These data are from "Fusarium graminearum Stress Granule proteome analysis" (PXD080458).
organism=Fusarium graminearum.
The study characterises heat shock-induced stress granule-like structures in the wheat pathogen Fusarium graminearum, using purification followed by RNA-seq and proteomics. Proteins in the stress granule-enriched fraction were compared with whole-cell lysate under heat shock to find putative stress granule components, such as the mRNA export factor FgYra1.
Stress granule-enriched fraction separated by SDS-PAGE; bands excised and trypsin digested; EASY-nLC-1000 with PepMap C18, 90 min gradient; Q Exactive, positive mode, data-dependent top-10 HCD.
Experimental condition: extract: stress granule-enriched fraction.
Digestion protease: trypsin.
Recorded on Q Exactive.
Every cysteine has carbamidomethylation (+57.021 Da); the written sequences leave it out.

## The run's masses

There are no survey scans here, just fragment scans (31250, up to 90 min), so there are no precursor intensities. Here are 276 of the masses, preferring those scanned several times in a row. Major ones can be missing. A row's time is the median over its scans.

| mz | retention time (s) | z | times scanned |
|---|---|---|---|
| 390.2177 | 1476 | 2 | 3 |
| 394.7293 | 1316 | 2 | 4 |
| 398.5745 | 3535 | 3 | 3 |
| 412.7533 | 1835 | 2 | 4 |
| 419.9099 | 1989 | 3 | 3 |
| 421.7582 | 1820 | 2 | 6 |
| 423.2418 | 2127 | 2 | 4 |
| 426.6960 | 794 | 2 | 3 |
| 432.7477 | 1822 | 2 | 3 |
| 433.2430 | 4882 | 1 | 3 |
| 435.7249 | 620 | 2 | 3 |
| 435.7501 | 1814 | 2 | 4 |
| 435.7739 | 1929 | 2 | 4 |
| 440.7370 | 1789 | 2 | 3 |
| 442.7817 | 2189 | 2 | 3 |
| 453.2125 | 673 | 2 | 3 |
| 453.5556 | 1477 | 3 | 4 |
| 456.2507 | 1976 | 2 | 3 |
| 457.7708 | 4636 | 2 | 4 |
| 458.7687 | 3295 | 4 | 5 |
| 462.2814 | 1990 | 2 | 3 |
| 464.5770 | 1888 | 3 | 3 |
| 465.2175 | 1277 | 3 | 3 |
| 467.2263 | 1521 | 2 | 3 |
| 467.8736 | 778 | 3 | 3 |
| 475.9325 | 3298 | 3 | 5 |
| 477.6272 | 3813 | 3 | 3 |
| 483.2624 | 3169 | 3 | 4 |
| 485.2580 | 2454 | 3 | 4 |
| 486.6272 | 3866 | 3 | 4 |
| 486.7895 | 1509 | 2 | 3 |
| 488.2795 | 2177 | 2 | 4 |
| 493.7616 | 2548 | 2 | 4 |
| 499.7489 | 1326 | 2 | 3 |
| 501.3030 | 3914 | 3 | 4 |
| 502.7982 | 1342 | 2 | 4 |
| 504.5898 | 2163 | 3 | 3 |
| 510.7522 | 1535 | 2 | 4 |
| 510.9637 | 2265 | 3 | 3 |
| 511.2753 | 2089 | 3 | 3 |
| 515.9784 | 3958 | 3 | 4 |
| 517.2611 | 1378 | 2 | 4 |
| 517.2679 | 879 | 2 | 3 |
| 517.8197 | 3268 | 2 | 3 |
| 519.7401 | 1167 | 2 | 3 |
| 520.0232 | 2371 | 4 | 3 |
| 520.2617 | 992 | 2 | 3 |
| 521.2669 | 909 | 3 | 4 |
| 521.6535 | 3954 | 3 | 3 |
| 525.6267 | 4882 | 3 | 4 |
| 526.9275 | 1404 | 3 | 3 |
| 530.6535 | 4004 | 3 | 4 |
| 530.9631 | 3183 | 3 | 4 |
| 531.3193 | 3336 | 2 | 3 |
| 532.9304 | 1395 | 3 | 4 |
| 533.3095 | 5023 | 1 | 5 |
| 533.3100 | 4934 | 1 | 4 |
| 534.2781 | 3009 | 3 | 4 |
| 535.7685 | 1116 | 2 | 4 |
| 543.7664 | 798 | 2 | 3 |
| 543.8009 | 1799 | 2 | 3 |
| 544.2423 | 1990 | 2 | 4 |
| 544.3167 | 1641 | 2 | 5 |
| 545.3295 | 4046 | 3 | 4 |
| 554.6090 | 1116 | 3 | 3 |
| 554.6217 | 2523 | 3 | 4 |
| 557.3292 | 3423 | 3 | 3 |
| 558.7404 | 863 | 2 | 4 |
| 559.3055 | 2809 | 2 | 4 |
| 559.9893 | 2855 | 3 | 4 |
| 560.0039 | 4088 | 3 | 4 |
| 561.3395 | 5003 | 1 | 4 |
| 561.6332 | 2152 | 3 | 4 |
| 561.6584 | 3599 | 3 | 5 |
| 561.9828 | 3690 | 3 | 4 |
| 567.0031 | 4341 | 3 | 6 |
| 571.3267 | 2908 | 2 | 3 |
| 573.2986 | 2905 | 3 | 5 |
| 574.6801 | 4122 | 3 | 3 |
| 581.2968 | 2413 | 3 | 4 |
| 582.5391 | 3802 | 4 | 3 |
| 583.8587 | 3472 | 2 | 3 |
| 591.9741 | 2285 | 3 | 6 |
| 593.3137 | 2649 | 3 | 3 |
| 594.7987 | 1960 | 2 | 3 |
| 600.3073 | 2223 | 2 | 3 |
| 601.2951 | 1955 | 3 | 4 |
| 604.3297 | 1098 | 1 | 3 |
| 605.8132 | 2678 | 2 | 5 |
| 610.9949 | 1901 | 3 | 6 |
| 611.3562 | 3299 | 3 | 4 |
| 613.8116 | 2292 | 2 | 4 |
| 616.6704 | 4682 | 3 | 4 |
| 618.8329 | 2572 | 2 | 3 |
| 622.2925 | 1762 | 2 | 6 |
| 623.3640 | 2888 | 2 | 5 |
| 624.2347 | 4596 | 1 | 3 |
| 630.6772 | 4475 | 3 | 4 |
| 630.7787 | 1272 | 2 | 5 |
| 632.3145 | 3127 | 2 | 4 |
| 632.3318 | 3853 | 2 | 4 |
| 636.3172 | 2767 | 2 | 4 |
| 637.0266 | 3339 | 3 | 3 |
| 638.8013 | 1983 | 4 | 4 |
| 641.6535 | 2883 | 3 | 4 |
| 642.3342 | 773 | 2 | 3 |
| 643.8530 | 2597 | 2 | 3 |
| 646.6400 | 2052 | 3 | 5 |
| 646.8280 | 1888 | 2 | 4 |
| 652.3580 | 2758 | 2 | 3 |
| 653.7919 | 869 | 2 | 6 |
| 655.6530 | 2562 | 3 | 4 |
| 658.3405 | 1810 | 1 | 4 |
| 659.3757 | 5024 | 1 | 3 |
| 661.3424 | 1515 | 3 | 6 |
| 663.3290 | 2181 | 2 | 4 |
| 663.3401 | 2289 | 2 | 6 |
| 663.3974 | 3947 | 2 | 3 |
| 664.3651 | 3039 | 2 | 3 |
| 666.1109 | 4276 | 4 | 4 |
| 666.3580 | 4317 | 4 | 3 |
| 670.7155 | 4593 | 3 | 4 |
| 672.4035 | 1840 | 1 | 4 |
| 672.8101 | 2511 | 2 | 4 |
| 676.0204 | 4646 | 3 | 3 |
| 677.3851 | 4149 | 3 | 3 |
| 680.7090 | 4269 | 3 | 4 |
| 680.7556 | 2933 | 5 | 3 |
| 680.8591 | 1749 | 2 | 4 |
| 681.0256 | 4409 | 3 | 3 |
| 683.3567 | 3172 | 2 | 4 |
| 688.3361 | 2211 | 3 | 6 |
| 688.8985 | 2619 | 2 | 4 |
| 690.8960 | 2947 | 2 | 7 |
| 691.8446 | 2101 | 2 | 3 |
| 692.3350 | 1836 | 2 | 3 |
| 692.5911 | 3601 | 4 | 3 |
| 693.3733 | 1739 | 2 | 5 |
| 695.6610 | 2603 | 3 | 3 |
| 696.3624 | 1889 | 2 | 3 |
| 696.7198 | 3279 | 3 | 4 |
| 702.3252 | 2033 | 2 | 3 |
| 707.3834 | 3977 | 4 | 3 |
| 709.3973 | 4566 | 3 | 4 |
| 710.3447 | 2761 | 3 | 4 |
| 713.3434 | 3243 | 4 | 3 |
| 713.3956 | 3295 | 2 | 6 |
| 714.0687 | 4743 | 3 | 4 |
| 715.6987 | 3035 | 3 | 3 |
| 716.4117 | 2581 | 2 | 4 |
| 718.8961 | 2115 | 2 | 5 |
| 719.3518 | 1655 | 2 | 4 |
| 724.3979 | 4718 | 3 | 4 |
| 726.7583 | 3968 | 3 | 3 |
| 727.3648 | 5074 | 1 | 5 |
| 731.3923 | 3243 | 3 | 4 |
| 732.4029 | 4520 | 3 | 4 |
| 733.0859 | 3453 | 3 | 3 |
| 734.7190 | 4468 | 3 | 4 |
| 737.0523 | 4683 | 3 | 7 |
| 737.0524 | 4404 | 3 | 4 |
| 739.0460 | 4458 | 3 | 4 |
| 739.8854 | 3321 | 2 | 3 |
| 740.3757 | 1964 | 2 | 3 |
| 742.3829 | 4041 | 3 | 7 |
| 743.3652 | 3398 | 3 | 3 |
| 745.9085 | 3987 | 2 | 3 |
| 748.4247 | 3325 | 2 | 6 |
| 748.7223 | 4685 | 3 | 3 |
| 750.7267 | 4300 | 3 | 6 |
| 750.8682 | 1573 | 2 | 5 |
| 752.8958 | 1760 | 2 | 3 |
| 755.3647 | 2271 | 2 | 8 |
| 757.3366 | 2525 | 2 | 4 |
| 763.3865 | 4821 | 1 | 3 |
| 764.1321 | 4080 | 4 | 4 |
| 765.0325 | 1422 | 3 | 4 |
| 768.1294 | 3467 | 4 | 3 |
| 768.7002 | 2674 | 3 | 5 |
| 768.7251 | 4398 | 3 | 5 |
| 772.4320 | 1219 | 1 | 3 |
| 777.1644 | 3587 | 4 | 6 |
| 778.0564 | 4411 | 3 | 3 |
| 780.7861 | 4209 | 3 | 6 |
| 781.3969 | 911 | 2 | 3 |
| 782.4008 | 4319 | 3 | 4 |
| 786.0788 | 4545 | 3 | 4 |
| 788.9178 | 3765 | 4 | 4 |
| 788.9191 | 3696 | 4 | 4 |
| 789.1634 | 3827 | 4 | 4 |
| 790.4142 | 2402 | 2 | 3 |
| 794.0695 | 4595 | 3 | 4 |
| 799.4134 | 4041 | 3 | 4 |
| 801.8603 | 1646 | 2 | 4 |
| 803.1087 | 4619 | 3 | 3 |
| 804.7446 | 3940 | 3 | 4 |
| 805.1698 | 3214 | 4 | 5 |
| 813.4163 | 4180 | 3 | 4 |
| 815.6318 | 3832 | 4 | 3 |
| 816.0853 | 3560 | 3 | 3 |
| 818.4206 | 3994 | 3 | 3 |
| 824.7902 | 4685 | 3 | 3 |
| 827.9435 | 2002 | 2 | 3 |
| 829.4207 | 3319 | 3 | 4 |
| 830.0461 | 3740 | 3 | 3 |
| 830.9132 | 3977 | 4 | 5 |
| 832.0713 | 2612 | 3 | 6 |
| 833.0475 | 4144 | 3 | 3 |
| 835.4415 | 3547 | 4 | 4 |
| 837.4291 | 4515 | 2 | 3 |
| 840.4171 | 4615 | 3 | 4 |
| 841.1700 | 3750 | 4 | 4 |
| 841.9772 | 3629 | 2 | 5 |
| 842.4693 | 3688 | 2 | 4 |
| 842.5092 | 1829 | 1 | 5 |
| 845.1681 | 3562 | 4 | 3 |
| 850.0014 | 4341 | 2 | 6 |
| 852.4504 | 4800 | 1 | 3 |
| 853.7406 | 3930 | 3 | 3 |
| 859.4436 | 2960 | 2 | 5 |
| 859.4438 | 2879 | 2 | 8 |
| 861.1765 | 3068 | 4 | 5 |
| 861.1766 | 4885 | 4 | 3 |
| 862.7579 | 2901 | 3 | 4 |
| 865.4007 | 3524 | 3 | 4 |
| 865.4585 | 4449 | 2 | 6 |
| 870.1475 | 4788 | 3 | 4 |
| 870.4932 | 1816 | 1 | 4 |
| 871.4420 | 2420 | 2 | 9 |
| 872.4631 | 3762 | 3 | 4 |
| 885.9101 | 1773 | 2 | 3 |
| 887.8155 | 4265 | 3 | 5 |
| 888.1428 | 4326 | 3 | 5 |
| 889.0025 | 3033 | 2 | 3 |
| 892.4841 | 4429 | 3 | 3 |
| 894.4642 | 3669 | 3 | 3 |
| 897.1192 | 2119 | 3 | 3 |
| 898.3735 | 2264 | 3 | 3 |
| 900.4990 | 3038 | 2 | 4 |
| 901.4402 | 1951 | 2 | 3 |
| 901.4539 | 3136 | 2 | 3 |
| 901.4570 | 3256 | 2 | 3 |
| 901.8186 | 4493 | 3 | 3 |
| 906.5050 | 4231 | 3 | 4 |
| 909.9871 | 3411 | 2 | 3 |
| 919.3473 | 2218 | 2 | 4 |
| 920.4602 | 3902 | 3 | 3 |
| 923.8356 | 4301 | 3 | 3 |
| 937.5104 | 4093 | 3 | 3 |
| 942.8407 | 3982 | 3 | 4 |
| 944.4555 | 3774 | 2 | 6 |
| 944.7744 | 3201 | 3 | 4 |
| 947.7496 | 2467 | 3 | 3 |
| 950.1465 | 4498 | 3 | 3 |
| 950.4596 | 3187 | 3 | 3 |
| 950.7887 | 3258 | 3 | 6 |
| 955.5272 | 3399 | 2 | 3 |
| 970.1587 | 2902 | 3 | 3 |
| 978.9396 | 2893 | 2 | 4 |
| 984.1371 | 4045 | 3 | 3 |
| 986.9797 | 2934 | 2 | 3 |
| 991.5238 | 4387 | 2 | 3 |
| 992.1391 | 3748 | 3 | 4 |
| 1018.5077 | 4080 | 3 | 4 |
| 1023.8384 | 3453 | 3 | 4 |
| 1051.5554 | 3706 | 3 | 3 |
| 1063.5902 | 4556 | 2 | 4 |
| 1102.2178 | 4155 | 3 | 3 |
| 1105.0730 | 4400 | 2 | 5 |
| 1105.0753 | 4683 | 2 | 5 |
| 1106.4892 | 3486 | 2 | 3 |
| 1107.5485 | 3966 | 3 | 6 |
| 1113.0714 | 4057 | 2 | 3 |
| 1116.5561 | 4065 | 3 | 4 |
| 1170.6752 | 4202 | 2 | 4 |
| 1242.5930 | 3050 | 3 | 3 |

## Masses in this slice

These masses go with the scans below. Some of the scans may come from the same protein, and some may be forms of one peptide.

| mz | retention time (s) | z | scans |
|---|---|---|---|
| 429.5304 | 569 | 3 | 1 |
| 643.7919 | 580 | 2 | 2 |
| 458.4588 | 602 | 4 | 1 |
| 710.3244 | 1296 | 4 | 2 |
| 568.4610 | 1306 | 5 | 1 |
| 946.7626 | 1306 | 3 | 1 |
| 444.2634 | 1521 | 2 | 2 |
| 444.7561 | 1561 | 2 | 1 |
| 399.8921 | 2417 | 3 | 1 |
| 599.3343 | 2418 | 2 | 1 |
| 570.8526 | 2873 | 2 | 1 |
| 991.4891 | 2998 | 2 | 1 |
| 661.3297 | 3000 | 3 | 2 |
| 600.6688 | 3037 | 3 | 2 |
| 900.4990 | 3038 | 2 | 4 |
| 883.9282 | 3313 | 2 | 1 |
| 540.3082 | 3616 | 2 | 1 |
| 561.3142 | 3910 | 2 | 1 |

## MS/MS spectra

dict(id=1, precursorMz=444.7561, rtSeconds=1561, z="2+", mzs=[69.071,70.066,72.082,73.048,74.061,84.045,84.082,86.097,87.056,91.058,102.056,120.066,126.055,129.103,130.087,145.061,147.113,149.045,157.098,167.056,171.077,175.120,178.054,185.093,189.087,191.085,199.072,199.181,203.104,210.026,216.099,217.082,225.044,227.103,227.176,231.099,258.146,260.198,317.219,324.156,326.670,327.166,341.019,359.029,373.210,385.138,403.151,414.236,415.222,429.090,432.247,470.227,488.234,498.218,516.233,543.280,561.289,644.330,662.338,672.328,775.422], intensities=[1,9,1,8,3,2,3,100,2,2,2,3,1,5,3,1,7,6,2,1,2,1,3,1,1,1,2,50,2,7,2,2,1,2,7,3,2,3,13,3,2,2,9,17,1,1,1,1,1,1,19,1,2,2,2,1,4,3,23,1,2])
Explained peaks: 147.11: y1 +K, 260.20: y2 +I, 317.22: y3 +G, 432.25: y4 +N[Deamidated], 561.29: y5 +E, 662.34: y6 +T, 775.42: y7 +I, 227.18: b2 +LI, 129.10: y1-H2O, 130.09: y1-NH3, 414.24: y4-H2O, 415.22: y4-NH3, 543.28: y5-H2O, 644.33: y6-H2O, 199.18: a2, 203.10: internal-TE-CO, 231.10: internal-TE, 74.06: imm T, 84.05: imm E-H2O, 84.08: imm K-NH3, 86.10: imm L/I, 102.06: imm E
Best match: LITEN[Deamidated]GIK
Assignment confidence: 99%

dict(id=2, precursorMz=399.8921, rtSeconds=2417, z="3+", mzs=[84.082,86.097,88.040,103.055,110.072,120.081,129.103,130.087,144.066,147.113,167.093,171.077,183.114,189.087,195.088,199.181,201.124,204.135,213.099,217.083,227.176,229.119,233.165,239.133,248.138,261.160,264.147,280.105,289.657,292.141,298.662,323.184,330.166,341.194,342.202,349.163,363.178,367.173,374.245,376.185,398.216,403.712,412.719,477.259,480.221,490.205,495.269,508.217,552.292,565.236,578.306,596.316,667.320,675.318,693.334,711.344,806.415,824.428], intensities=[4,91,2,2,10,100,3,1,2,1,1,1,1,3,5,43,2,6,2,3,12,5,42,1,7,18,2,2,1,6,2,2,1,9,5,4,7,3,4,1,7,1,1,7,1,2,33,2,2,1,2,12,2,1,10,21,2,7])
Explained peaks: 147.11: y1 +K, 204.14: y2 +G, 341.19: y3 +H, 398.22: y4 +G, 495.27: y5 +P, 248.14: y5^2+, 596.32: y6 +T, 298.66: y6^2+, 711.34: y7 +D, 824.43: y8 +I, 412.72: y8^2+, 261.16: b2 +FL, 374.25: b3 +L, 129.10: y1-H2O, 130.09: y1-NH3, 323.18: y3-H2O, 578.31: y6-H2O, 289.66: y6-H2O^2+, 693.33: y7-H2O, 806.42: y8-H2O, 403.71: y8-H2O^2+, 233.17: a2, 167.09: internal-GH-CO, 189.09: internal-DT-CO, 195.09: internal-GH, 199.18: internal-LL-CO, 201.12: internal-ID-CO, 217.08: internal-DT, 227.18: internal-LL, 229.12: internal-ID, 292.14: internal-PGH, 330.17: internal-IDT, 342.20: internal-LID, 349.16: internal-PGHG, 84.08: imm K-NH3, 86.10: imm L/I, 88.04: imm D, 110.07: imm H, 120.08: imm F
Best match: FLLIDTPGHGK
Assignment confidence: 99%

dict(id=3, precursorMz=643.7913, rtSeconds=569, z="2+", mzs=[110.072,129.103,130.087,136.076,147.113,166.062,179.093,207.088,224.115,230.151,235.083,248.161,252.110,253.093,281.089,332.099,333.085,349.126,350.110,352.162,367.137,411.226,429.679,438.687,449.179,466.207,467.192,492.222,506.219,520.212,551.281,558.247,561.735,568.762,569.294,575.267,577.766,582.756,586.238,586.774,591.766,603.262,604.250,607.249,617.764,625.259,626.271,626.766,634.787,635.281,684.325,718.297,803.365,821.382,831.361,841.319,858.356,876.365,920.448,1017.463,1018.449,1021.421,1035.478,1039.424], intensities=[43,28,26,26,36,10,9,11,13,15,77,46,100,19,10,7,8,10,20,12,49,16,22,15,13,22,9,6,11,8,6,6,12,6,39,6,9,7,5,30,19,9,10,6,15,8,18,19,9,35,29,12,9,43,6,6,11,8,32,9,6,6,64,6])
Explained peaks: 147.11: y1 +K, 248.16: y2 +T, 411.23: y3 +Y, 569.29: y5 +GT, 684.33: y6 +D, 821.38: y7 +H, 920.45: y8 +V, 1035.48: y9 +D, 586.77: y10^2+ +H, 252.11: b2 +NH, 367.14: b3 +D, 466.21: b4 +V, 603.26: b5 +H, 718.30: b6 +D, 876.37: b8 +GT, 438.69: b8^2+, 1039.42: b9 +Y, 520.21: b9^2+, 129.10: y1-H2O, 130.09: y1-NH3, 230.15: y2-H2O, 551.28: y5-H2O, 803.37: y7-H2O, 1017.46: y9-H2O, 1018.45: y9-NH3, 577.77: y10-H2O^2+, 235.08: b2-NH3, 349.13: b3-H2O, 350.11: b3-NH3, 449.18: b4-NH3, 586.24: b5-NH3, 858.36: b8-H2O, 429.68: b8-H2O^2+, 1021.42: b9-H2O, 561.74: b10-H2O^2+, 224.12: a2, 575.27: a5, 634.79: prec-H2O^2+, 635.28: prec-NH3^2+, 253.09: internal-HD, 352.16: internal-HDV, 467.19: internal-DVHD, 110.07: imm H, 136.08: imm Y
Best match: NHDVHDGTYTK
Assignment confidence: 99%

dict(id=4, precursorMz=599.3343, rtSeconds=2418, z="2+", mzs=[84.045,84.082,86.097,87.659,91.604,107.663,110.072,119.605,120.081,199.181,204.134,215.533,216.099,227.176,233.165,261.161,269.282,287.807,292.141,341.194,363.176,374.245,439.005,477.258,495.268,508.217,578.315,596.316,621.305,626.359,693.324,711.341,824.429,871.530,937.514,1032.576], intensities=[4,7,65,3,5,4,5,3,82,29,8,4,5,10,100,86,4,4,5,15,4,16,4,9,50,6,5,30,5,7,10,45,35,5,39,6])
Same neutral mass as scan 2, at another charge and at about the same time. The peaks in common include that scan's b2, b3, y2, y3, y5, y6, y7 and y8.
Explained peaks: 204.13: y2 +GK, 341.19: y3 +H, 495.27: y5 +PG, 596.32: y6 +T, 711.34: y7 +D, 824.43: y8 +I, 937.51: y9 +L, 261.16: b2 +FL, 374.25: b3 +L, 1032.58: y10-H2O, 233.17: a2, 199.18: internal-LL-CO, 227.18: internal-LL, 292.14: internal-PGH, 84.08: imm K-NH3, 86.10: imm L/I, 110.07: imm H, 120.08: imm F
Best match: FLLIDTPGHGK
Assignment confidence: 99%

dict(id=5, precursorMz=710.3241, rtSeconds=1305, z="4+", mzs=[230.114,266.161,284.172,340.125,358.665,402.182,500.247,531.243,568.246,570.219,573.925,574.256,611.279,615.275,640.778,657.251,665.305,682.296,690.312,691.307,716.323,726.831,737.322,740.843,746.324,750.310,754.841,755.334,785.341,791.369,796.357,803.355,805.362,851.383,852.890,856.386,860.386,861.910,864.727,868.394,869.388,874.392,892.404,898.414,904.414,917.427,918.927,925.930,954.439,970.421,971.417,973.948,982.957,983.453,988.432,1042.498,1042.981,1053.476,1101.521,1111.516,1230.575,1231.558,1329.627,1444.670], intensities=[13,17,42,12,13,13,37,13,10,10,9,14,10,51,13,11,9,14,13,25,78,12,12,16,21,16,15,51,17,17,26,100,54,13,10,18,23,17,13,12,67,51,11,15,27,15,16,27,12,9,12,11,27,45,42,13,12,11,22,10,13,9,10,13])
Explained peaks: 284.17: y2 +HK, 500.25: y4 +SE, 615.28: y5 +D, 716.32: y6 +T, 358.67: y6^2+, 803.36: y7 +S, 402.18: y7^2+, 874.39: y8 +A, 988.43: y9 +N, 1101.52: y10 +L, 1230.58: y11 +E, 1329.63: y12 +V, 1444.67: y13 +D, 791.37: y14^2+ +H, 851.38: y23^3+, 230.11: b3 +GAT, 755.33: b8, 856.39: b9 +T, 869.39: b17^2+, 925.93: b18^2+ +L, 982.96: b19^2+ +N, 266.16: y2-H2O, 785.34: y7-H2O, 970.42: y9-H2O, 971.42: y9-NH3, 983.45: y18-NH3^2+, 737.32: b8-H2O, 746.32: b15-H2O^2+, 796.36: b16-NH3^2+, 860.39: b17-H2O^2+, 917.43: b18-NH3^2+, 973.95: b19-H2O^2+, 340.13: internal-SHD
Best match: GATGTETHTSQVSHDVELNASTDSEHK
Assignment confidence: 99%

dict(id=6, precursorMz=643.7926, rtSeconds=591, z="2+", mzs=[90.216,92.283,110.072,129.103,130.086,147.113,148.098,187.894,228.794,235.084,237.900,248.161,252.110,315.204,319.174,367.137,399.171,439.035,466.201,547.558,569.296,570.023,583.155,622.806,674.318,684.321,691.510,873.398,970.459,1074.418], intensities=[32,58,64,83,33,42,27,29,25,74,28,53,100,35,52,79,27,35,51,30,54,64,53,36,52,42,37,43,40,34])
The same precursor as scan 3 and at about the same time. The peaks in common include scan 3's b2, b3, b4, y1, y2, y5 and y6.
Explained peaks: 147.11: y1 +K, 248.16: y2 +T, 569.30: y5 +GTY, 684.32: y6 +D, 252.11: b2 +NH, 367.14: b3 +D, 466.20: b4 +V, 129.10: y1-H2O, 130.09: y1-NH3, 235.08: b2-NH3, 110.07: imm H
Best match: NHDVHDGTYTK
Assignment confidence: 99%

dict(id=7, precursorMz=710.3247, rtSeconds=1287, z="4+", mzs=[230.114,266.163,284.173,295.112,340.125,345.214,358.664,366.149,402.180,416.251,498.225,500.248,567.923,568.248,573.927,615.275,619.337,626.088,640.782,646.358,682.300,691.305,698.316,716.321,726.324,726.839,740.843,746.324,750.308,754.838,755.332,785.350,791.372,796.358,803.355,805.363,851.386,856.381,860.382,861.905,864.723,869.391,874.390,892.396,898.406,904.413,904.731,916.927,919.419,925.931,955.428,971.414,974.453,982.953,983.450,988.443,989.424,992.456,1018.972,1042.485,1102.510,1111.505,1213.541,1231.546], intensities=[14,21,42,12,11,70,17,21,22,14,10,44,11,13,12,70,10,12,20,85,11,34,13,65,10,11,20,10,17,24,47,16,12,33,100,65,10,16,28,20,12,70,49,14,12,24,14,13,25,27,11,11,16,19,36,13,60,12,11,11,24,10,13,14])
The same precursor as scan 5 and at about the same time. Shared peaks include scan 5's y5, y6, y6^2+, y7, y7^2+, y8, y9 and y23^3+.
Explained peaks: 284.17: y2 +HK, 500.25: y4 +SE, 615.28: y5 +D, 716.32: y6 +T, 358.66: y6^2+, 803.36: y7 +S, 402.18: y7^2+, 874.39: y8 +A, 988.44: y9 +N, 1042.49: y19^2+, 851.39: y23^3+, 230.11: b3 +GAT, 755.33: b8, 856.38: b9 +T, 869.39: b17^2+, 925.93: b18^2+ +L, 982.95: b19^2+ +N, 1213.54: b24^2+, 266.16: y2-H2O, 698.32: y6-H2O, 785.35: y7-H2O, 971.41: y9-NH3, 983.45: y18-NH3^2+, 746.32: b15-H2O^2+, 796.36: b16-NH3^2+, 860.38: b17-H2O^2+, 916.93: b18-H2O^2+, 340.13: internal-SHD
Best match: GATGTETHTSQVSHDVELNASTDSEHK
Assignment confidence: 99%

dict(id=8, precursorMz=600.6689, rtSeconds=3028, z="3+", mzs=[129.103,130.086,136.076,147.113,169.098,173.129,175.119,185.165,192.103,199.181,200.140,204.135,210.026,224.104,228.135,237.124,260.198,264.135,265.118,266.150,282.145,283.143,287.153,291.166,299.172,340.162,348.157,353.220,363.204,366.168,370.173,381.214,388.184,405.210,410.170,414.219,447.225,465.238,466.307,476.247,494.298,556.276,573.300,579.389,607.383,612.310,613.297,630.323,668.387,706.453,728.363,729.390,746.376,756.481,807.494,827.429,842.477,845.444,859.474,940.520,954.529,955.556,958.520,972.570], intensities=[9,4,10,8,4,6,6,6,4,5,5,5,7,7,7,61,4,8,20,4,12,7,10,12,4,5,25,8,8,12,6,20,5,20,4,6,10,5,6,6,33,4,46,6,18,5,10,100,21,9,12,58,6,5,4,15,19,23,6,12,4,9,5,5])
Explained peaks: 147.11: y1 +K, 204.14: y2 +G, 291.17: y3 +S, 405.21: y4 +N, 476.25: y5 +A, 573.30: y6 +P, 287.15: y6^2+, 630.32: y7 +G, 729.39: y8 +V, 842.48: y9 +L, 955.56: y10 +L, 668.39: y14^2+, 265.12: b2 +TY, 366.17: b3 +T, 465.24: b4 +V, 746.38: b7 +PPS, 845.44: b8 +V, 958.52: b9 +L, 129.10: y1-H2O, 130.09: y1-NH3, 388.18: y4-NH3, 556.28: y6-NH3, 612.31: y7-H2O, 613.30: y7-NH3, 348.16: b3-H2O, 447.23: b4-H2O, 728.36: b7-H2O, 827.43: b8-H2O, 940.52: b9-H2O, 237.12: a2, 169.10: internal-PA, 264.14: internal-PPS-H2O, 282.15: internal-PPS, 283.14: internal-PAN, 340.16: internal-GPAN, 370.17: internal-PANS, 381.21: internal-VPPS, 494.30: internal-PPSVL, 607.38: internal-PPSVLL, 136.08: imm Y
Best match: TYTVPPSVLLVGPANSGK
Assignment confidence: 99%

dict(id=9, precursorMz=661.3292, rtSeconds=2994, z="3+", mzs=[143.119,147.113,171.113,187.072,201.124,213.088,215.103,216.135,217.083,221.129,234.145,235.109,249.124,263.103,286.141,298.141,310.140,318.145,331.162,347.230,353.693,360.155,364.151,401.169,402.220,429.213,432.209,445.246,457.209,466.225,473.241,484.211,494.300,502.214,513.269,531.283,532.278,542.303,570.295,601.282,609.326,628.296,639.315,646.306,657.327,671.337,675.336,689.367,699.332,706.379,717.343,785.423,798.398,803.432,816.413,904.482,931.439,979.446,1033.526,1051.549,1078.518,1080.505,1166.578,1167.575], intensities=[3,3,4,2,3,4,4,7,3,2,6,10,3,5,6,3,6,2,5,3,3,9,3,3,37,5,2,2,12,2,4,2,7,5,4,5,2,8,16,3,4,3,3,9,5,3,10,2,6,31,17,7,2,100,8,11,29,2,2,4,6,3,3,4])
Explained peaks: 147.11: y1 +K, 234.15: y2 +S, 347.23: y3 +I, 494.30: y4 +F, 609.33: y5 +D, 706.38: y6 +P, 353.69: y6^2+, 803.43: y7 +P, 402.22: y7^2+, 904.48: y8 +T, 1051.55: y9 +F, 1166.58: y10 +D, 216.14: b2 +SK, 331.16: b3 +D, 432.21: b4 +T, 531.28: b5 +V, 646.31: b6 +D, 717.34: b7 +A, 816.41: b8 +V, 931.44: b9 +D, 466.23: b9^2+, 1078.52: b10 +F, 785.42: y7-H2O, 513.27: b5-H2O, 628.30: b6-H2O, 699.33: b7-H2O, 798.40: b8-H2O, 143.12: internal-AV-CO, 171.11: internal-AV, 187.07: internal-DA, 201.12: internal-TV, 213.09: internal-PD, 215.10: internal-VD, 217.08: internal-DT, 221.13: internal-FT-CO, 235.11: internal-DF-CO, 249.12: internal-FT, 263.10: internal-DF, 286.14: internal-VDA, 310.14: internal-PPD, 360.16: internal-PDF, 364.15: internal-DFT, 401.17: internal-DAVD, 457.21: internal-PPDF, 473.24: internal-PDFI, 570.30: internal-PPDFI, 657.33: internal-PPDFIS, 1167.58: y10 isotope
Best match: SKDTVDAVDFTPPDFISK
Assignment confidence: 99%

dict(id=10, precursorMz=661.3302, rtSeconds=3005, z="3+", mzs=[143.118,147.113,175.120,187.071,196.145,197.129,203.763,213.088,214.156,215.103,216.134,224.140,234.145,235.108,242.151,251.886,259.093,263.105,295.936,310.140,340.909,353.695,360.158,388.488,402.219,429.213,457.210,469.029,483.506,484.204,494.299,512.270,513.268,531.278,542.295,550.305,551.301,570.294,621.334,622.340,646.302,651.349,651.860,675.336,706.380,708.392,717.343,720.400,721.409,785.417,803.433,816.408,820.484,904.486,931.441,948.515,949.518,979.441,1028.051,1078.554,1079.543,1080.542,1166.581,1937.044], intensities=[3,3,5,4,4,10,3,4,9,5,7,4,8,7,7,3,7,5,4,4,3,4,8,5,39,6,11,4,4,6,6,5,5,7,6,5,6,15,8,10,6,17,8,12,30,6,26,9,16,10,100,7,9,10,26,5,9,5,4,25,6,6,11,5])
Same precursor as scan 9 and at about the same time. Shared peaks include that scan's y2, y4, y6, y6^2+, y7, y7^2+, y8 and y10.
Explained peaks: 147.11: y1 +K, 234.15: y2 +S, 494.30: y4 +FI, 706.38: y6 +PD, 353.70: y6^2+, 803.43: y7 +P, 402.22: y7^2+, 904.49: y8 +T, 1166.58: y10 +DF, 216.13: b2 +SK, 531.28: b5 +DTV, 646.30: b6 +D, 717.34: b7 +A, 816.41: b8 +V, 931.44: b9 +D, 785.42: y7-H2O, 513.27: b5-H2O, 187.07: internal-DA, 213.09: internal-PD, 215.10: internal-VD, 235.11: internal-DF-CO, 263.11: internal-DF, 310.14: internal-PPD, 360.16: internal-PDF, 457.21: internal-PPDF, 570.29: internal-PPDFI
Best match: SKDTVDAVDFTPPDFISK
Assignment confidence: 99%

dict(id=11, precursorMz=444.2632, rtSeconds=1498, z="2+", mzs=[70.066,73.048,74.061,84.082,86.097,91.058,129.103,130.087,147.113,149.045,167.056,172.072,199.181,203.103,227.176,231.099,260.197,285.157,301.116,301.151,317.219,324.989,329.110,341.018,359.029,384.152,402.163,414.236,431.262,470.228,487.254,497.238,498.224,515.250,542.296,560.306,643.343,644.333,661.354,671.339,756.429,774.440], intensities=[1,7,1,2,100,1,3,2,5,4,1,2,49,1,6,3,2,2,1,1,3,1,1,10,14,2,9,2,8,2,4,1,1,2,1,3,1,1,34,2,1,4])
Relative to scan 1, the neutral mass is about 0.99 Da lighter. Recurring here: scan 1's b2, y1, y2 and y3. Moved by the same mass: that scan's y4 to 431.26, y5 to 560.31, y6 to 661.35, y7 to 774.44.
Explained peaks: 147.11: y1 +K, 260.20: y2 +I, 317.22: y3 +G, 431.26: y4 +N, 560.31: y5 +E, 661.35: y6 +T, 774.44: y7 +I, 227.18: b2 +LI, 129.10: y1-H2O, 130.09: y1-NH3, 414.24: y4-NH3, 542.30: y5-H2O, 643.34: y6-H2O, 756.43: y7-H2O, 199.18: a2, 172.07: internal-NG, 203.10: internal-TE-CO, 231.10: internal-TE, 285.16: internal-NGI, 301.12: internal-ENG, 402.16: internal-TENG, 74.06: imm T, 84.08: imm K-NH3, 86.10: imm L/I
Best match: LITENGIK
Assignment confidence: 99%

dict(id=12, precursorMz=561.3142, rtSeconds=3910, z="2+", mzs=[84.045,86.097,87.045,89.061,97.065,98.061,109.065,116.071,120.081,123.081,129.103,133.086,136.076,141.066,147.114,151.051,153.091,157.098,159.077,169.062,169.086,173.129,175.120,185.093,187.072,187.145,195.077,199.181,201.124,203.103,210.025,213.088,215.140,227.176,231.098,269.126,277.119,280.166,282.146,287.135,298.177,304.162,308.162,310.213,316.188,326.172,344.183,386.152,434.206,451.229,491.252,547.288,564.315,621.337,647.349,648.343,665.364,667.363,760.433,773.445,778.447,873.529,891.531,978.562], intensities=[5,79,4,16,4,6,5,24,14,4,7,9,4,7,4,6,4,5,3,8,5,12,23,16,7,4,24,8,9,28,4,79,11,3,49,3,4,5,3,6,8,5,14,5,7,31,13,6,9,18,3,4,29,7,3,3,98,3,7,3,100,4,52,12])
Explained peaks: 175.12: y1 +R, 304.16: y2 +E, 451.23: y3 +F, 564.32: y4 +L, 665.36: y5 +T, 778.45: y6 +L, 891.53: y7 +L, 978.56: y8 +S, 231.10: b2 +[Acetyl]-TS, 344.18: b3 +L, 287.14: y2-NH3, 434.21: y3-NH3, 547.29: y4-NH3, 647.35: y5-H2O, 648.34: y5-NH3, 760.43: y6-H2O, 873.53: y7-H2O, 213.09: b2-H2O, 326.17: b3-H2O, 116.07: a1, 203.10: a2, 316.19: a3, 173.13: internal-SL-CO, 187.15: internal-LT-CO, 199.18: internal-LL-CO, 201.12: internal-SL, 215.14: internal-LT, 227.18: internal-LL, 277.12: internal-FE, 491.25: internal-TLFE, 84.05: imm E-H2O, 86.10: imm L/I, 120.08: imm F
Best match: [Acetyl]-TSLLTLFER
Assignment confidence: 90%

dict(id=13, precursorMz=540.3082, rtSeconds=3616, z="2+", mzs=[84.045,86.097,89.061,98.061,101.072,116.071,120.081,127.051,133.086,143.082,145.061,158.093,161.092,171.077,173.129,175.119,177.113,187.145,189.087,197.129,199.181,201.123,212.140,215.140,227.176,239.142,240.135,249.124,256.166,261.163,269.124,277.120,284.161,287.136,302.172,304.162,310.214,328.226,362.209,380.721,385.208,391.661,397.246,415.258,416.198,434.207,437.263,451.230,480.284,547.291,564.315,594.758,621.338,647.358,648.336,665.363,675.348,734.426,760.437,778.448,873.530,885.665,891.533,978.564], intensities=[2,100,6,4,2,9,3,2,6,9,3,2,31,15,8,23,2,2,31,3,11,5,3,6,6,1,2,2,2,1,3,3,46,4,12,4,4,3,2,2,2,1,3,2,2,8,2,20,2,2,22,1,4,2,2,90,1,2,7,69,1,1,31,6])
Compared with scan 12, this peptide measures about 42.01 Da lighter. The peaks in common include scan 12's y1, y2, y3, y4, y5, y6, y7 and y8. Shifted by that mass: that scan's b2 to 189.09, b3 to 302.17.
Explained peaks: 175.12: y1 +R, 304.16: y2 +E, 451.23: y3 +F, 564.32: y4 +L, 665.36: y5 +T, 778.45: y6 +L, 891.53: y7 +L, 978.56: y8 +S, 189.09: b2 +TS, 302.17: b3 +L, 415.26: b4 +L, 158.09: y1-NH3, 287.14: y2-NH3, 434.21: y3-NH3, 547.29: y4-NH3, 647.36: y5-H2O, 648.34: y5-NH3, 760.44: y6-H2O, 380.72: y6-H2O^2+, 873.53: y7-H2O, 437.26: y7-H2O^2+, 171.08: b2-H2O, 284.16: b3-H2O, 397.25: b4-H2O, 161.09: a2, 173.13: internal-SL-CO, 187.15: internal-LT-CO, 197.13: internal-LT-H2O, 199.18: internal-LL-CO, 201.12: internal-SL, 215.14: internal-LT, 227.18: internal-LL, 249.12: internal-FE-CO, 261.16: internal-LF, 277.12: internal-FE, 310.21: internal-LLT-H2O, 328.23: internal-LLT, 362.21: internal-TLF, 84.05: imm E-H2O, 86.10: imm L/I, 120.08: imm F
Best match: TSLLTLFER
Assignment confidence: 99%

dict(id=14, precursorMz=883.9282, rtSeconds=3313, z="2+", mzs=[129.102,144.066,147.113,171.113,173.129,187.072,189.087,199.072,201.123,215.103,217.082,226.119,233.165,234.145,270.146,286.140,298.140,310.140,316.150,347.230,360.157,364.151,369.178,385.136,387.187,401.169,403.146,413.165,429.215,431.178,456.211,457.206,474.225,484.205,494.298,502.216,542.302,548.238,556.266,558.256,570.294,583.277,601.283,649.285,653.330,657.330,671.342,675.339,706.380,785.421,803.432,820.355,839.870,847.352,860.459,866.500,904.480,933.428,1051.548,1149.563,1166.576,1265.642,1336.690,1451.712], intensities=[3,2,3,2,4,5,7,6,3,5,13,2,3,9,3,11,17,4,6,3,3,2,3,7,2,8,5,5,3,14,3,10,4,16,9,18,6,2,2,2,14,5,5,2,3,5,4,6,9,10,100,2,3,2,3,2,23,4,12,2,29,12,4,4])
Against scan 9, this peptide measures about 215.12 Da lighter. The peaks in common include scan 9's y2, y3, y4, y6, y7, y8, y9 and y10. Shifted by that mass: that scan's b4 to 217.08 (b2 here), b5 to 316.15 (b3 here), b6 to 431.18 (b4 here), b7 to 502.22 (b5 here), b8 to 601.28 (b6 here).
Explained peaks: 147.11: y1 +K, 234.15: y2 +S, 347.23: y3 +I, 494.30: y4 +F, 706.38: y6 +PD, 803.43: y7 +P, 904.48: y8 +T, 1051.55: y9 +F, 1166.58: y10 +D, 1265.64: y11 +V, 1336.69: y12 +A, 1451.71: y13 +D, 217.08: b2 +DT, 316.15: b3 +V, 431.18: b4 +D, 502.22: b5 +A, 601.28: b6 +V, 129.10: y1-H2O, 785.42: y7-H2O, 199.07: b2-H2O, 298.14: b3-H2O, 413.17: b4-H2O, 484.21: b5-H2O, 583.28: b6-H2O, 189.09: a2, 171.11: internal-AV, 173.13: internal-TV-CO, 187.07: internal-DA, 201.12: internal-TV, 215.10: internal-VD, 286.14: internal-VDA, 310.14: internal-PPD, 360.16: internal-PDF, 364.15: internal-DFT, 387.19: internal-TVDA, 401.17: internal-DAVD, 457.21: internal-PPDF, 570.29: internal-PPDFI, 657.33: internal-PPDFIS
Best match: DTVDAVDFTPPDFISK
Assignment confidence: 99%

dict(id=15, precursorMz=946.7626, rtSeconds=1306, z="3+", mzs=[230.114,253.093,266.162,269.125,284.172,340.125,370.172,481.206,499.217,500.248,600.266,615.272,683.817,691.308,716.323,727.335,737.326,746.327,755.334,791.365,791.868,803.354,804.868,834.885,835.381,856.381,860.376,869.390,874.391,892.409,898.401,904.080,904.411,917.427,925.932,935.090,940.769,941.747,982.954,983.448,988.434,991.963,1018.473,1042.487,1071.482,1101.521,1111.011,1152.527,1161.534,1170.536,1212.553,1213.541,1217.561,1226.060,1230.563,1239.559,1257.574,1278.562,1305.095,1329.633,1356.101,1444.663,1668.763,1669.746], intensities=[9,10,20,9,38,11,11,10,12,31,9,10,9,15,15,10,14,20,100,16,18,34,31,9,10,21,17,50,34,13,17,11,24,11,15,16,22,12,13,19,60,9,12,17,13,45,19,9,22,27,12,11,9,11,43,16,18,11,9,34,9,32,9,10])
The same neutral mass as scan 5, at another charge and at about the same time. Recurring here: scan 5's y7, y8, y9, y10, y11, y12, y13 and y14^2+.
Explained peaks: 284.17: y2 +HK, 500.25: y4 +SE, 615.27: y5 +D, 716.32: y6 +T, 803.35: y7 +S, 874.39: y8 +A, 988.43: y9 +N, 1101.52: y10 +L, 1230.56: y11 +E, 1329.63: y12 +V, 1444.66: y13 +D, 791.37: y14^2+ +H, 1668.76: y15 +S, 834.89: y15^2+, 991.96: y18^2+ +SQV, 1042.49: y19^2+ +T, 1111.01: y20^2+ +H, 1161.53: y21^2+ +T, 1226.06: y22^2+ +E, 1305.10: y24^2+ +GT, 904.08: y25^3+ +T, 230.11: b3 +GAT, 755.33: b8, 856.38: b9 +T, 1071.48: b11 +SQ, 1170.54: b12 +V, 1257.57: b13 +S, 804.87: b16^2+ +HDV, 869.39: b17^2+ +E, 925.93: b18^2+ +L, 982.95: b19^2+ +N, 1018.47: b20^2+ +A, 1213.54: b24^2+, 266.16: y2-H2O, 1212.55: y11-H2O, 983.45: y18-NH3^2+, 269.13: b4-H2O, 370.17: b5-H2O, 499.22: b6-H2O, 600.27: b7-H2O, 737.33: b8-H2O, 1152.53: b12-H2O, 1239.56: b13-H2O, 746.33: b15-H2O^2+, 917.43: b18-NH3^2+, 727.34: a8, 940.77: prec-H2O^3+, 253.09: internal-HD, 340.13: internal-SHD, 481.21: internal-HDVE, 791.87: y14^2+ isotope, 835.38: y15^2+ isotope, 904.41: y25^3+ isotope
Best match: GATGTETHTSQVSHDVELNASTDSEHK
Assignment confidence: 99%

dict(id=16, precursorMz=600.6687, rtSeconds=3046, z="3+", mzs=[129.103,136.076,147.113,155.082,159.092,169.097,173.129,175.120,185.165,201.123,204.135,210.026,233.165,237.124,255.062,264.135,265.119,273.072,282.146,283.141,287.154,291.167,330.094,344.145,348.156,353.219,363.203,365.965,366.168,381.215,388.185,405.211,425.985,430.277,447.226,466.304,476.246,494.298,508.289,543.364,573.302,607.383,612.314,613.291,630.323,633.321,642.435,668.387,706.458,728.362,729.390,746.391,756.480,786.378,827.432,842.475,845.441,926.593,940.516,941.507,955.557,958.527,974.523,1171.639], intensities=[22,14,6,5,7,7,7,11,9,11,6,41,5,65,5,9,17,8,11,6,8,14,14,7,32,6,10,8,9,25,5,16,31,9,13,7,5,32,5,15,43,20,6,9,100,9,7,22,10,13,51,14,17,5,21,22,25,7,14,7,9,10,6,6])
The same precursor as scan 8 and at about the same time. Shared peaks include that scan's y5, y6, y6^2+, y7, y8, y9, y10 and y14^2+.
Explained peaks: 147.11: y1 +K, 204.14: y2 +G, 291.17: y3 +S, 405.21: y4 +N, 476.25: y5 +A, 573.30: y6 +P, 287.15: y6^2+, 630.32: y7 +G, 729.39: y8 +V, 842.48: y9 +L, 955.56: y10 +L, 668.39: y14^2+, 265.12: b2 +TY, 366.17: b3 +T, 845.44: b8, 958.53: b9 +L, 129.10: y1-H2O, 388.19: y4-NH3, 612.31: y7-H2O, 613.29: y7-NH3, 348.16: b3-H2O, 447.23: b4-H2O, 728.36: b7-H2O, 827.43: b8-H2O, 940.52: b9-H2O, 237.12: a2, 155.08: internal-GP, 169.10: internal-PA, 173.13: internal-TV-CO, 201.12: internal-TV, 264.14: internal-PPS-H2O, 282.15: internal-PPS, 283.14: internal-PAN, 381.22: internal-VPPS, 494.30: internal-PPSVL, 607.38: internal-PPSVLL, 136.08: imm Y
Best match: TYTVPPSVLLVGPANSGK
Assignment confidence: 99%

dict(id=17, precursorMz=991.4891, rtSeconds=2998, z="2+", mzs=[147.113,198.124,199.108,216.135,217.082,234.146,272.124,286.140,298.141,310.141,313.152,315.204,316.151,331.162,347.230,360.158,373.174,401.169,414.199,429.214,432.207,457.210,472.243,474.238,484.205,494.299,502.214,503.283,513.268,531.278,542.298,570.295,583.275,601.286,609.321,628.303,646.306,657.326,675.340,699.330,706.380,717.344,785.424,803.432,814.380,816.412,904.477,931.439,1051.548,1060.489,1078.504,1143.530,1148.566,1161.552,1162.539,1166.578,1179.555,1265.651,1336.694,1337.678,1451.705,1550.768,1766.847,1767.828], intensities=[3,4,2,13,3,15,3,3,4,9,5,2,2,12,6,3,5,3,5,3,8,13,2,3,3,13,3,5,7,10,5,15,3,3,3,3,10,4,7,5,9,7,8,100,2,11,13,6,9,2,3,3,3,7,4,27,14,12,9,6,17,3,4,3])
Same neutral mass as scan 9, in a different charge state and at about the same time. Recurring here: scan 9's y3, y4, y5, y6, y7, y8, y9 and y10.
Explained peaks: 147.11: y1 +K, 234.15: y2 +S, 347.23: y3 +I, 494.30: y4 +F, 609.32: y5 +D, 706.38: y6 +P, 803.43: y7 +P, 904.48: y8 +T, 1051.55: y9 +F, 1166.58: y10 +D, 1265.65: y11 +V, 1336.69: y12 +A, 1451.71: y13 +D, 1550.77: y14 +V, 1766.85: y16 +DT, 216.14: b2 +SK, 331.16: b3 +D, 432.21: b4 +T, 531.28: b5 +V, 646.31: b6 +D, 717.34: b7 +A, 816.41: b8 +V, 931.44: b9 +D, 1078.50: b10 +F, 1179.56: b11 +T, 785.42: y7-H2O, 1148.57: y10-H2O, 198.12: b2-H2O, 199.11: b2-NH3, 313.15: b3-H2O, 414.20: b4-H2O, 513.27: b5-H2O, 628.30: b6-H2O, 699.33: b7-H2O, 1060.49: b10-H2O, 1161.55: b11-H2O, 1162.54: b11-NH3, 503.28: a5, 217.08: internal-DT, 286.14: internal-VDA, 298.14: internal-DTV-H2O, 310.14: internal-PPD, 316.15: internal-DTV, 360.16: internal-PDF, 401.17: internal-DAVD, 457.21: internal-PPDF, 570.30: internal-PPDFI, 657.33: internal-PPDFIS
Best match: SKDTVDAVDFTPPDFISK
Assignment confidence: 99%

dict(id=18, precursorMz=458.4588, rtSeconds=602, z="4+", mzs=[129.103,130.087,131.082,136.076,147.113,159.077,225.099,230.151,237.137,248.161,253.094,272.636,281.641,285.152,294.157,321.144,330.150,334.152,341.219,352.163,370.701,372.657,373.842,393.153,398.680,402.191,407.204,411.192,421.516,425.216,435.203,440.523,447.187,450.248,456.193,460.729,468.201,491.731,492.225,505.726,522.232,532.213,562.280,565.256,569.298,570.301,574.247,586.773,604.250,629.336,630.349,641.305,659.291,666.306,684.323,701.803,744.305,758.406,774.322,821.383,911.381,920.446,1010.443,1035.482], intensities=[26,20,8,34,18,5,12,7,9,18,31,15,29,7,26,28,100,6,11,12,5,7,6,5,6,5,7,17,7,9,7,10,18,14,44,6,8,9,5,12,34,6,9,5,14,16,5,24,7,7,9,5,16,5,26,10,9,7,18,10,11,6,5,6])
Against scan 6, this peptide measures about 544.24 Da heavier. The peaks in common include that scan's y1, y2, y5 and y6. Shifted by that mass: that scan's b3 to 911.38 (b7 here), b4 to 1010.44 (b8 here).
Explained peaks: 147.11: y1 +K, 248.16: y2 +T, 569.30: y5 +GTY, 285.15: y5^2+, 684.32: y6 +D, 821.38: y7 +H, 411.19: y7^2+, 920.45: y8 +V, 460.73: y8^2+, 1035.48: y9 +D, 586.77: y10^2+ +H, 565.26: y14^3+, 225.10: b2 +HS, 272.64: b4^2+ +YR, 659.29: b5 +N[Deamidated], 330.15: b5^2+, 398.68: b6^2+ +H, 911.38: b7 +D, 456.19: b7^2+, 1010.44: b8 +V, 505.73: b8^2+, 421.52: b10^3+ +HD, 440.52: b11^3+ +G, 129.10: y1-H2O, 130.09: y1-NH3, 230.15: y2-H2O, 666.31: y6-H2O, 334.15: y6-NH3^2+, 402.19: y7-H2O^2+, 321.14: b5-H2O^2+, 447.19: b7-H2O^2+, 701.80: b12-H2O^2+, 131.08: internal-GT-CO, 159.08: internal-GT, 237.14: internal-VH, 253.09: internal-N[Deamidated]H, 352.16: internal-HDV, 407.20: internal-SYR, 435.20: internal-YRN[Deamidated], 522.23: internal-SYRN[Deamidated], 136.08: imm Y
Best match: HSYRN[Deamidated]HDVHDGTYTK
Assignment confidence: 98%

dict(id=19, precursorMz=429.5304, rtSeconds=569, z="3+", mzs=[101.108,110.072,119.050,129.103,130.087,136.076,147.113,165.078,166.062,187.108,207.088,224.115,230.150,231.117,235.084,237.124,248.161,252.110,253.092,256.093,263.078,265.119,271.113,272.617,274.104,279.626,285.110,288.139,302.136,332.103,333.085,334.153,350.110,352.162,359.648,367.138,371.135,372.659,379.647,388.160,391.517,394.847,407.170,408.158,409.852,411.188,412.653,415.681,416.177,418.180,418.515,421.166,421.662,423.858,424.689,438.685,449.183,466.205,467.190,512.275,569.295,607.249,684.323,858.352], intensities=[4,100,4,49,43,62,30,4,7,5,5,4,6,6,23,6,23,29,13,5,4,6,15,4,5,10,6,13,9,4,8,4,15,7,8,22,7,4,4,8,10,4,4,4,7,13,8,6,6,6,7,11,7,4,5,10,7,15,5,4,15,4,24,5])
The same neutral mass as scan 6, at another charge and at about the same time. Recurring here: scan 6's b2, b3, b4, y1, y2, y5 and y6.
Explained peaks: 147.11: y1 +K, 248.16: y2 +T, 512.28: y4 +TY, 569.30: y5 +G, 684.32: y6 +D, 391.52: y10^3+, 252.11: b2 +NH, 367.14: b3 +D, 466.21: b4 +V, 302.14: b5^2+ +H, 359.65: b6^2+ +D, 388.16: b7^2+ +G, 438.69: b8^2+ +T, 129.10: y1-H2O, 130.09: y1-NH3, 230.15: y2-H2O, 334.15: y6-NH3^2+, 235.08: b2-NH3, 350.11: b3-NH3, 449.18: b4-NH3, 379.65: b7-NH3^2+, 858.35: b8-H2O, 224.12: a2, 423.86: prec-NH3^3+, 237.12: internal-TY-CO, 253.09: internal-HD, 256.09: internal-DGT-H2O, 265.12: internal-TY, 274.10: internal-DGT, 352.16: internal-HDV, 467.19: internal-DVHD, 101.11: imm K, 110.07: imm H, 136.08: imm Y
Best match: NHDVHDGTYTK
Assignment confidence: 99%

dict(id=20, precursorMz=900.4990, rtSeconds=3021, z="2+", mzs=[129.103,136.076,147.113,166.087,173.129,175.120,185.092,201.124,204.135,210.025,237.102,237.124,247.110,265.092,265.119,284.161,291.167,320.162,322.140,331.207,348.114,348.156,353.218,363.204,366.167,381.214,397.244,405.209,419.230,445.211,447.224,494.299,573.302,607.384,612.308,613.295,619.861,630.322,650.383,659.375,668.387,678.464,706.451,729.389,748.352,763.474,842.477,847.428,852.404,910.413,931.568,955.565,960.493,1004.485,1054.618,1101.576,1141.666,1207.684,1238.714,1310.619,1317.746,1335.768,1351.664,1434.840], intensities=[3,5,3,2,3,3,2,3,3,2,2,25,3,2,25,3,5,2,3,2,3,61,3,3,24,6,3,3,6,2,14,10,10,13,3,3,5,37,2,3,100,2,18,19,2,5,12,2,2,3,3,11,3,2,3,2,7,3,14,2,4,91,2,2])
Same neutral mass as scan 16, in a different charge state and at about the same time. Recurring here: that scan's y3, y4, y6, y7, y8, y9, y10 and y14^2+.
Explained peaks: 147.11: y1 +K, 204.14: y2 +G, 291.17: y3 +S, 405.21: y4 +N, 573.30: y6 +PA, 630.32: y7 +G, 729.39: y8 +V, 842.48: y9 +L, 955.57: y10 +L, 1141.67: y12 +SV, 1238.71: y13 +P, 619.86: y13^2+, 1335.77: y14 +P, 668.39: y14^2+, 1434.84: y15 +V, 265.12: b2 +TY, 366.17: b3 +T, 129.10: y1-H2O, 612.31: y7-H2O, 613.30: y7-NH3, 1317.75: y14-H2O, 247.11: b2-H2O, 348.16: b3-H2O, 447.22: b4-H2O, 237.12: a2, 173.13: internal-TV-CO, 185.09: internal-PS, 201.12: internal-TV, 284.16: internal-PSV, 381.21: internal-VPPS, 397.24: internal-PSVL, 494.30: internal-PPSVL, 607.38: internal-PPSVLL, 136.08: imm Y
Best match: TYTVPPSVLLVGPANSGK
Assignment confidence: 99%

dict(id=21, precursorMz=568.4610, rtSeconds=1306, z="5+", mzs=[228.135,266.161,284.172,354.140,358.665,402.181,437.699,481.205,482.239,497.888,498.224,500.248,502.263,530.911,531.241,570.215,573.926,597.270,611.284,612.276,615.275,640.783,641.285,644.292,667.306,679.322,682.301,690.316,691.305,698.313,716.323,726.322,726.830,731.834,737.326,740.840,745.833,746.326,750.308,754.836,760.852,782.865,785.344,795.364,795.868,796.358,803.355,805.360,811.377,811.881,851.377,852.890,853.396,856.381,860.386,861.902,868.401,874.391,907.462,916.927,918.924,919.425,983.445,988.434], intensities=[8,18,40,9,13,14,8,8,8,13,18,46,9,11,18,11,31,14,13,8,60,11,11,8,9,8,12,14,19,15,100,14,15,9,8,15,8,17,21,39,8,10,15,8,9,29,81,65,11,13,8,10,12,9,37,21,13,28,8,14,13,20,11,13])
The same neutral mass as scan 7, at another charge and at about the same time. The peaks in common include that scan's y4, y5, y6, y6^2+, y7, y7^2+, y8 and y9.
Explained peaks: 284.17: y2 +HK, 500.25: y4 +SE, 615.28: y5 +D, 716.32: y6 +T, 358.67: y6^2+, 803.36: y7 +S, 402.18: y7^2+, 874.39: y8 +A, 437.70: y8^2+, 988.43: y9 +N, 856.38: b9, 679.32: b20^3+, 266.16: y2-H2O, 482.24: y4-H2O, 597.27: y5-H2O, 698.31: y6-H2O, 785.34: y7-H2O, 983.45: y18-NH3^2+, 737.33: b8-H2O, 746.33: b15-H2O^2+, 795.87: b16-H2O^2+, 796.36: b16-NH3^2+, 860.39: b17-H2O^2+, 916.93: b18-H2O^2+, 228.14: internal-QV, 354.14: internal-SEH, 481.21: internal-HDVE
Best match: GATGTETHTSQVSHDVELNASTDSEHK
Assignment confidence: 90%

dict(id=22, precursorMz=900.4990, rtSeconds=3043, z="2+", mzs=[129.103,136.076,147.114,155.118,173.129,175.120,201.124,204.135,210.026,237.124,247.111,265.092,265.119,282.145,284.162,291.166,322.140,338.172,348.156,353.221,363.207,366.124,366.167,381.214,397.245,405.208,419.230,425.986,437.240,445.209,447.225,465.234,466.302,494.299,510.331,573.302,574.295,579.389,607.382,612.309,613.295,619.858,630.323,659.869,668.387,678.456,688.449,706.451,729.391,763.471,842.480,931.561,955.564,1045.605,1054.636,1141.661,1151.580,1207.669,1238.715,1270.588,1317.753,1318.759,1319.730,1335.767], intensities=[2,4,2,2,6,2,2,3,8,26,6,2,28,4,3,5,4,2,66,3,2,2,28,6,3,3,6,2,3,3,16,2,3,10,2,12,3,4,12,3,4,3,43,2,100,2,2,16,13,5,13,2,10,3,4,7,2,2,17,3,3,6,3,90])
The same precursor as scan 20 and at about the same time. Shared peaks include scan 20's y8, y9, y10, y12, y13, y13^2+, y14 and y14^2+.
Explained peaks: 147.11: y1 +K, 204.14: y2 +G, 291.17: y3 +S, 405.21: y4 +N, 573.30: y6 +PA, 630.32: y7 +G, 729.39: y8 +V, 842.48: y9 +L, 955.56: y10 +L, 1054.64: y11 +V, 1141.66: y12 +S, 1238.72: y13 +P, 619.86: y13^2+, 1335.77: y14 +P, 668.39: y14^2+, 265.12: b2 +TY, 366.17: b3 +T, 465.23: b4 +V, 129.10: y1-H2O, 612.31: y7-H2O, 613.30: y7-NH3, 1317.75: y14-H2O, 659.87: y14-NH3^2+, 247.11: b2-H2O, 348.16: b3-H2O, 447.23: b4-H2O, 237.12: a2, 338.17: a3, 437.24: a4, 173.13: internal-TV-CO, 201.12: internal-TV, 282.15: internal-PPS, 284.16: internal-PSV, 381.21: internal-VPPS, 397.25: internal-PSVL, 494.30: internal-PPSVL, 510.33: internal-PSVLL, 607.38: internal-PPSVLL, 136.08: imm Y
Best match: TYTVPPSVLLVGPANSGK
Assignment confidence: 99%

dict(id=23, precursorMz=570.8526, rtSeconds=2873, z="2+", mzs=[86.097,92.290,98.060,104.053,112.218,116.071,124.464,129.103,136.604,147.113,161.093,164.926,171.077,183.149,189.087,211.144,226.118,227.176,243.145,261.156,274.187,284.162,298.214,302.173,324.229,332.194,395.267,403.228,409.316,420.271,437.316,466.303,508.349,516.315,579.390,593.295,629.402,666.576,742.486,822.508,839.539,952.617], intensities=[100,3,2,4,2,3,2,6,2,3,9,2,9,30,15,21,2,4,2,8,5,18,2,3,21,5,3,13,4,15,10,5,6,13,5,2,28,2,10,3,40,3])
Explained peaks: 147.11: y1 +K, 261.16: y2 +N, 332.19: y3 +A, 403.23: y4 +A, 516.32: y5 +I, 629.40: y6 +L, 742.49: y7 +I, 839.54: y8 +P, 420.27: y8^2+, 952.62: y9 +I, 189.09: b2 +TS, 302.17: b3 +I, 129.10: y1-H2O, 243.15: y2-H2O, 822.51: y8-NH3, 171.08: b2-H2O, 284.16: b3-H2O, 161.09: a2, 183.15: internal-IP-CO, 211.14: internal-IP, 227.18: internal-IL, 298.21: internal-LIA, 324.23: internal-IPI, 437.32: internal-IPIL, 508.35: internal-PILIA, 579.39: internal-PILIAA, 86.10: imm L/I
Best match: TSIPILIAANK
Assignment confidence: 99%

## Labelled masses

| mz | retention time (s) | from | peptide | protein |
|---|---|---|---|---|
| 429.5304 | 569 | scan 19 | NHDVHDGTYTK | Signal recognition particle receptor subunit beta (A0A2H3FMB3) |
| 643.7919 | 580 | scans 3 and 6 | NHDVHDGTYTK | Signal recognition particle receptor subunit beta (A0A2H3FMB3) |
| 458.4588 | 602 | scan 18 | HSYRN[Deamidated]HDVHDGTYTK | Signal recognition particle receptor subunit beta (A0A2H3FMB3) |
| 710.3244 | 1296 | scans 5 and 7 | GATGTETHTSQVSHDVELNASTDSEHK | Signal recognition particle receptor subunit beta (A0A2H3FMB3) |
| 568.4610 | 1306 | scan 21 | GATGTETHTSQVSHDVELNASTDSEHK | Signal recognition particle receptor subunit beta (A0A2H3FMB3) |
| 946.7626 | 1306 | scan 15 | GATGTETHTSQVSHDVELNASTDSEHK | Signal recognition particle receptor subunit beta (A0A2H3FMB3) |
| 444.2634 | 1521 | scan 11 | LITENGIK | Translation initiation factor eIF2B subunit alpha (A0A2H3GVL6) |
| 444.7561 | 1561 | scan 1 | LITEN[Deamidated]GIK | Translation initiation factor eIF2B subunit alpha (A0A2H3GVL6) |
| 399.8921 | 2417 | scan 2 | FLLIDTPGHGK | Signal recognition particle receptor subunit beta (A0A2H3FMB3) |
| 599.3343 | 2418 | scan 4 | FLLIDTPGHGK | Signal recognition particle receptor subunit beta (A0A2H3FMB3) |
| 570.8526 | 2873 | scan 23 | TSIPILIAANK | Signal recognition particle receptor subunit beta (A0A2H3FMB3) |
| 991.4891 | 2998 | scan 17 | SKDTVDAVDFTPPDFISK | Translation initiation factor eIF2B subunit alpha (A0A2H3GVL6) |
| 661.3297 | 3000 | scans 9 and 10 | SKDTVDAVDFTPPDFISK | Translation initiation factor eIF2B subunit alpha (A0A2H3GVL6) |
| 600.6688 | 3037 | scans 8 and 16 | TYTVPPSVLLVGPANSGK | Signal recognition particle receptor subunit beta (A0A2H3FMB3) |
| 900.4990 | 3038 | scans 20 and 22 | TYTVPPSVLLVGPANSGK | Signal recognition particle receptor subunit beta (A0A2H3FMB3) |
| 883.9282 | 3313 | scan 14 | DTVDAVDFTPPDFISK | Translation initiation factor eIF2B subunit alpha (A0A2H3GVL6) |
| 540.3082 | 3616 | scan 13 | TSLLTLFER | Signal recognition particle receptor subunit beta (A0A2H3FMB3) |
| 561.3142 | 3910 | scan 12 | [Acetyl]-TSLLTLFER | Signal recognition particle receptor subunit beta (A0A2H3FMB3) |

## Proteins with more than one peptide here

- Scans 1, 9, 10, 11, 14 and 17: 3 peptides of Translation initiation factor eIF2B subunit alpha (FUG_LOCUS18804, A0A2H3GVL6, Gibberella zeae). These scans cover residues 290-315 of its 333 residues.
- Scans 2, 3, 4, 5, 6, 7, 8, 12, 13, 15, 16, 18, 19, 20, 21, 22 and 23: 7 peptides of Signal recognition particle receptor subunit beta (FUG_LOCUS323919, A0A2H3FMB3, Gibberella zeae). These scans cover residues 42-121 and 179-189 of its 284 residues.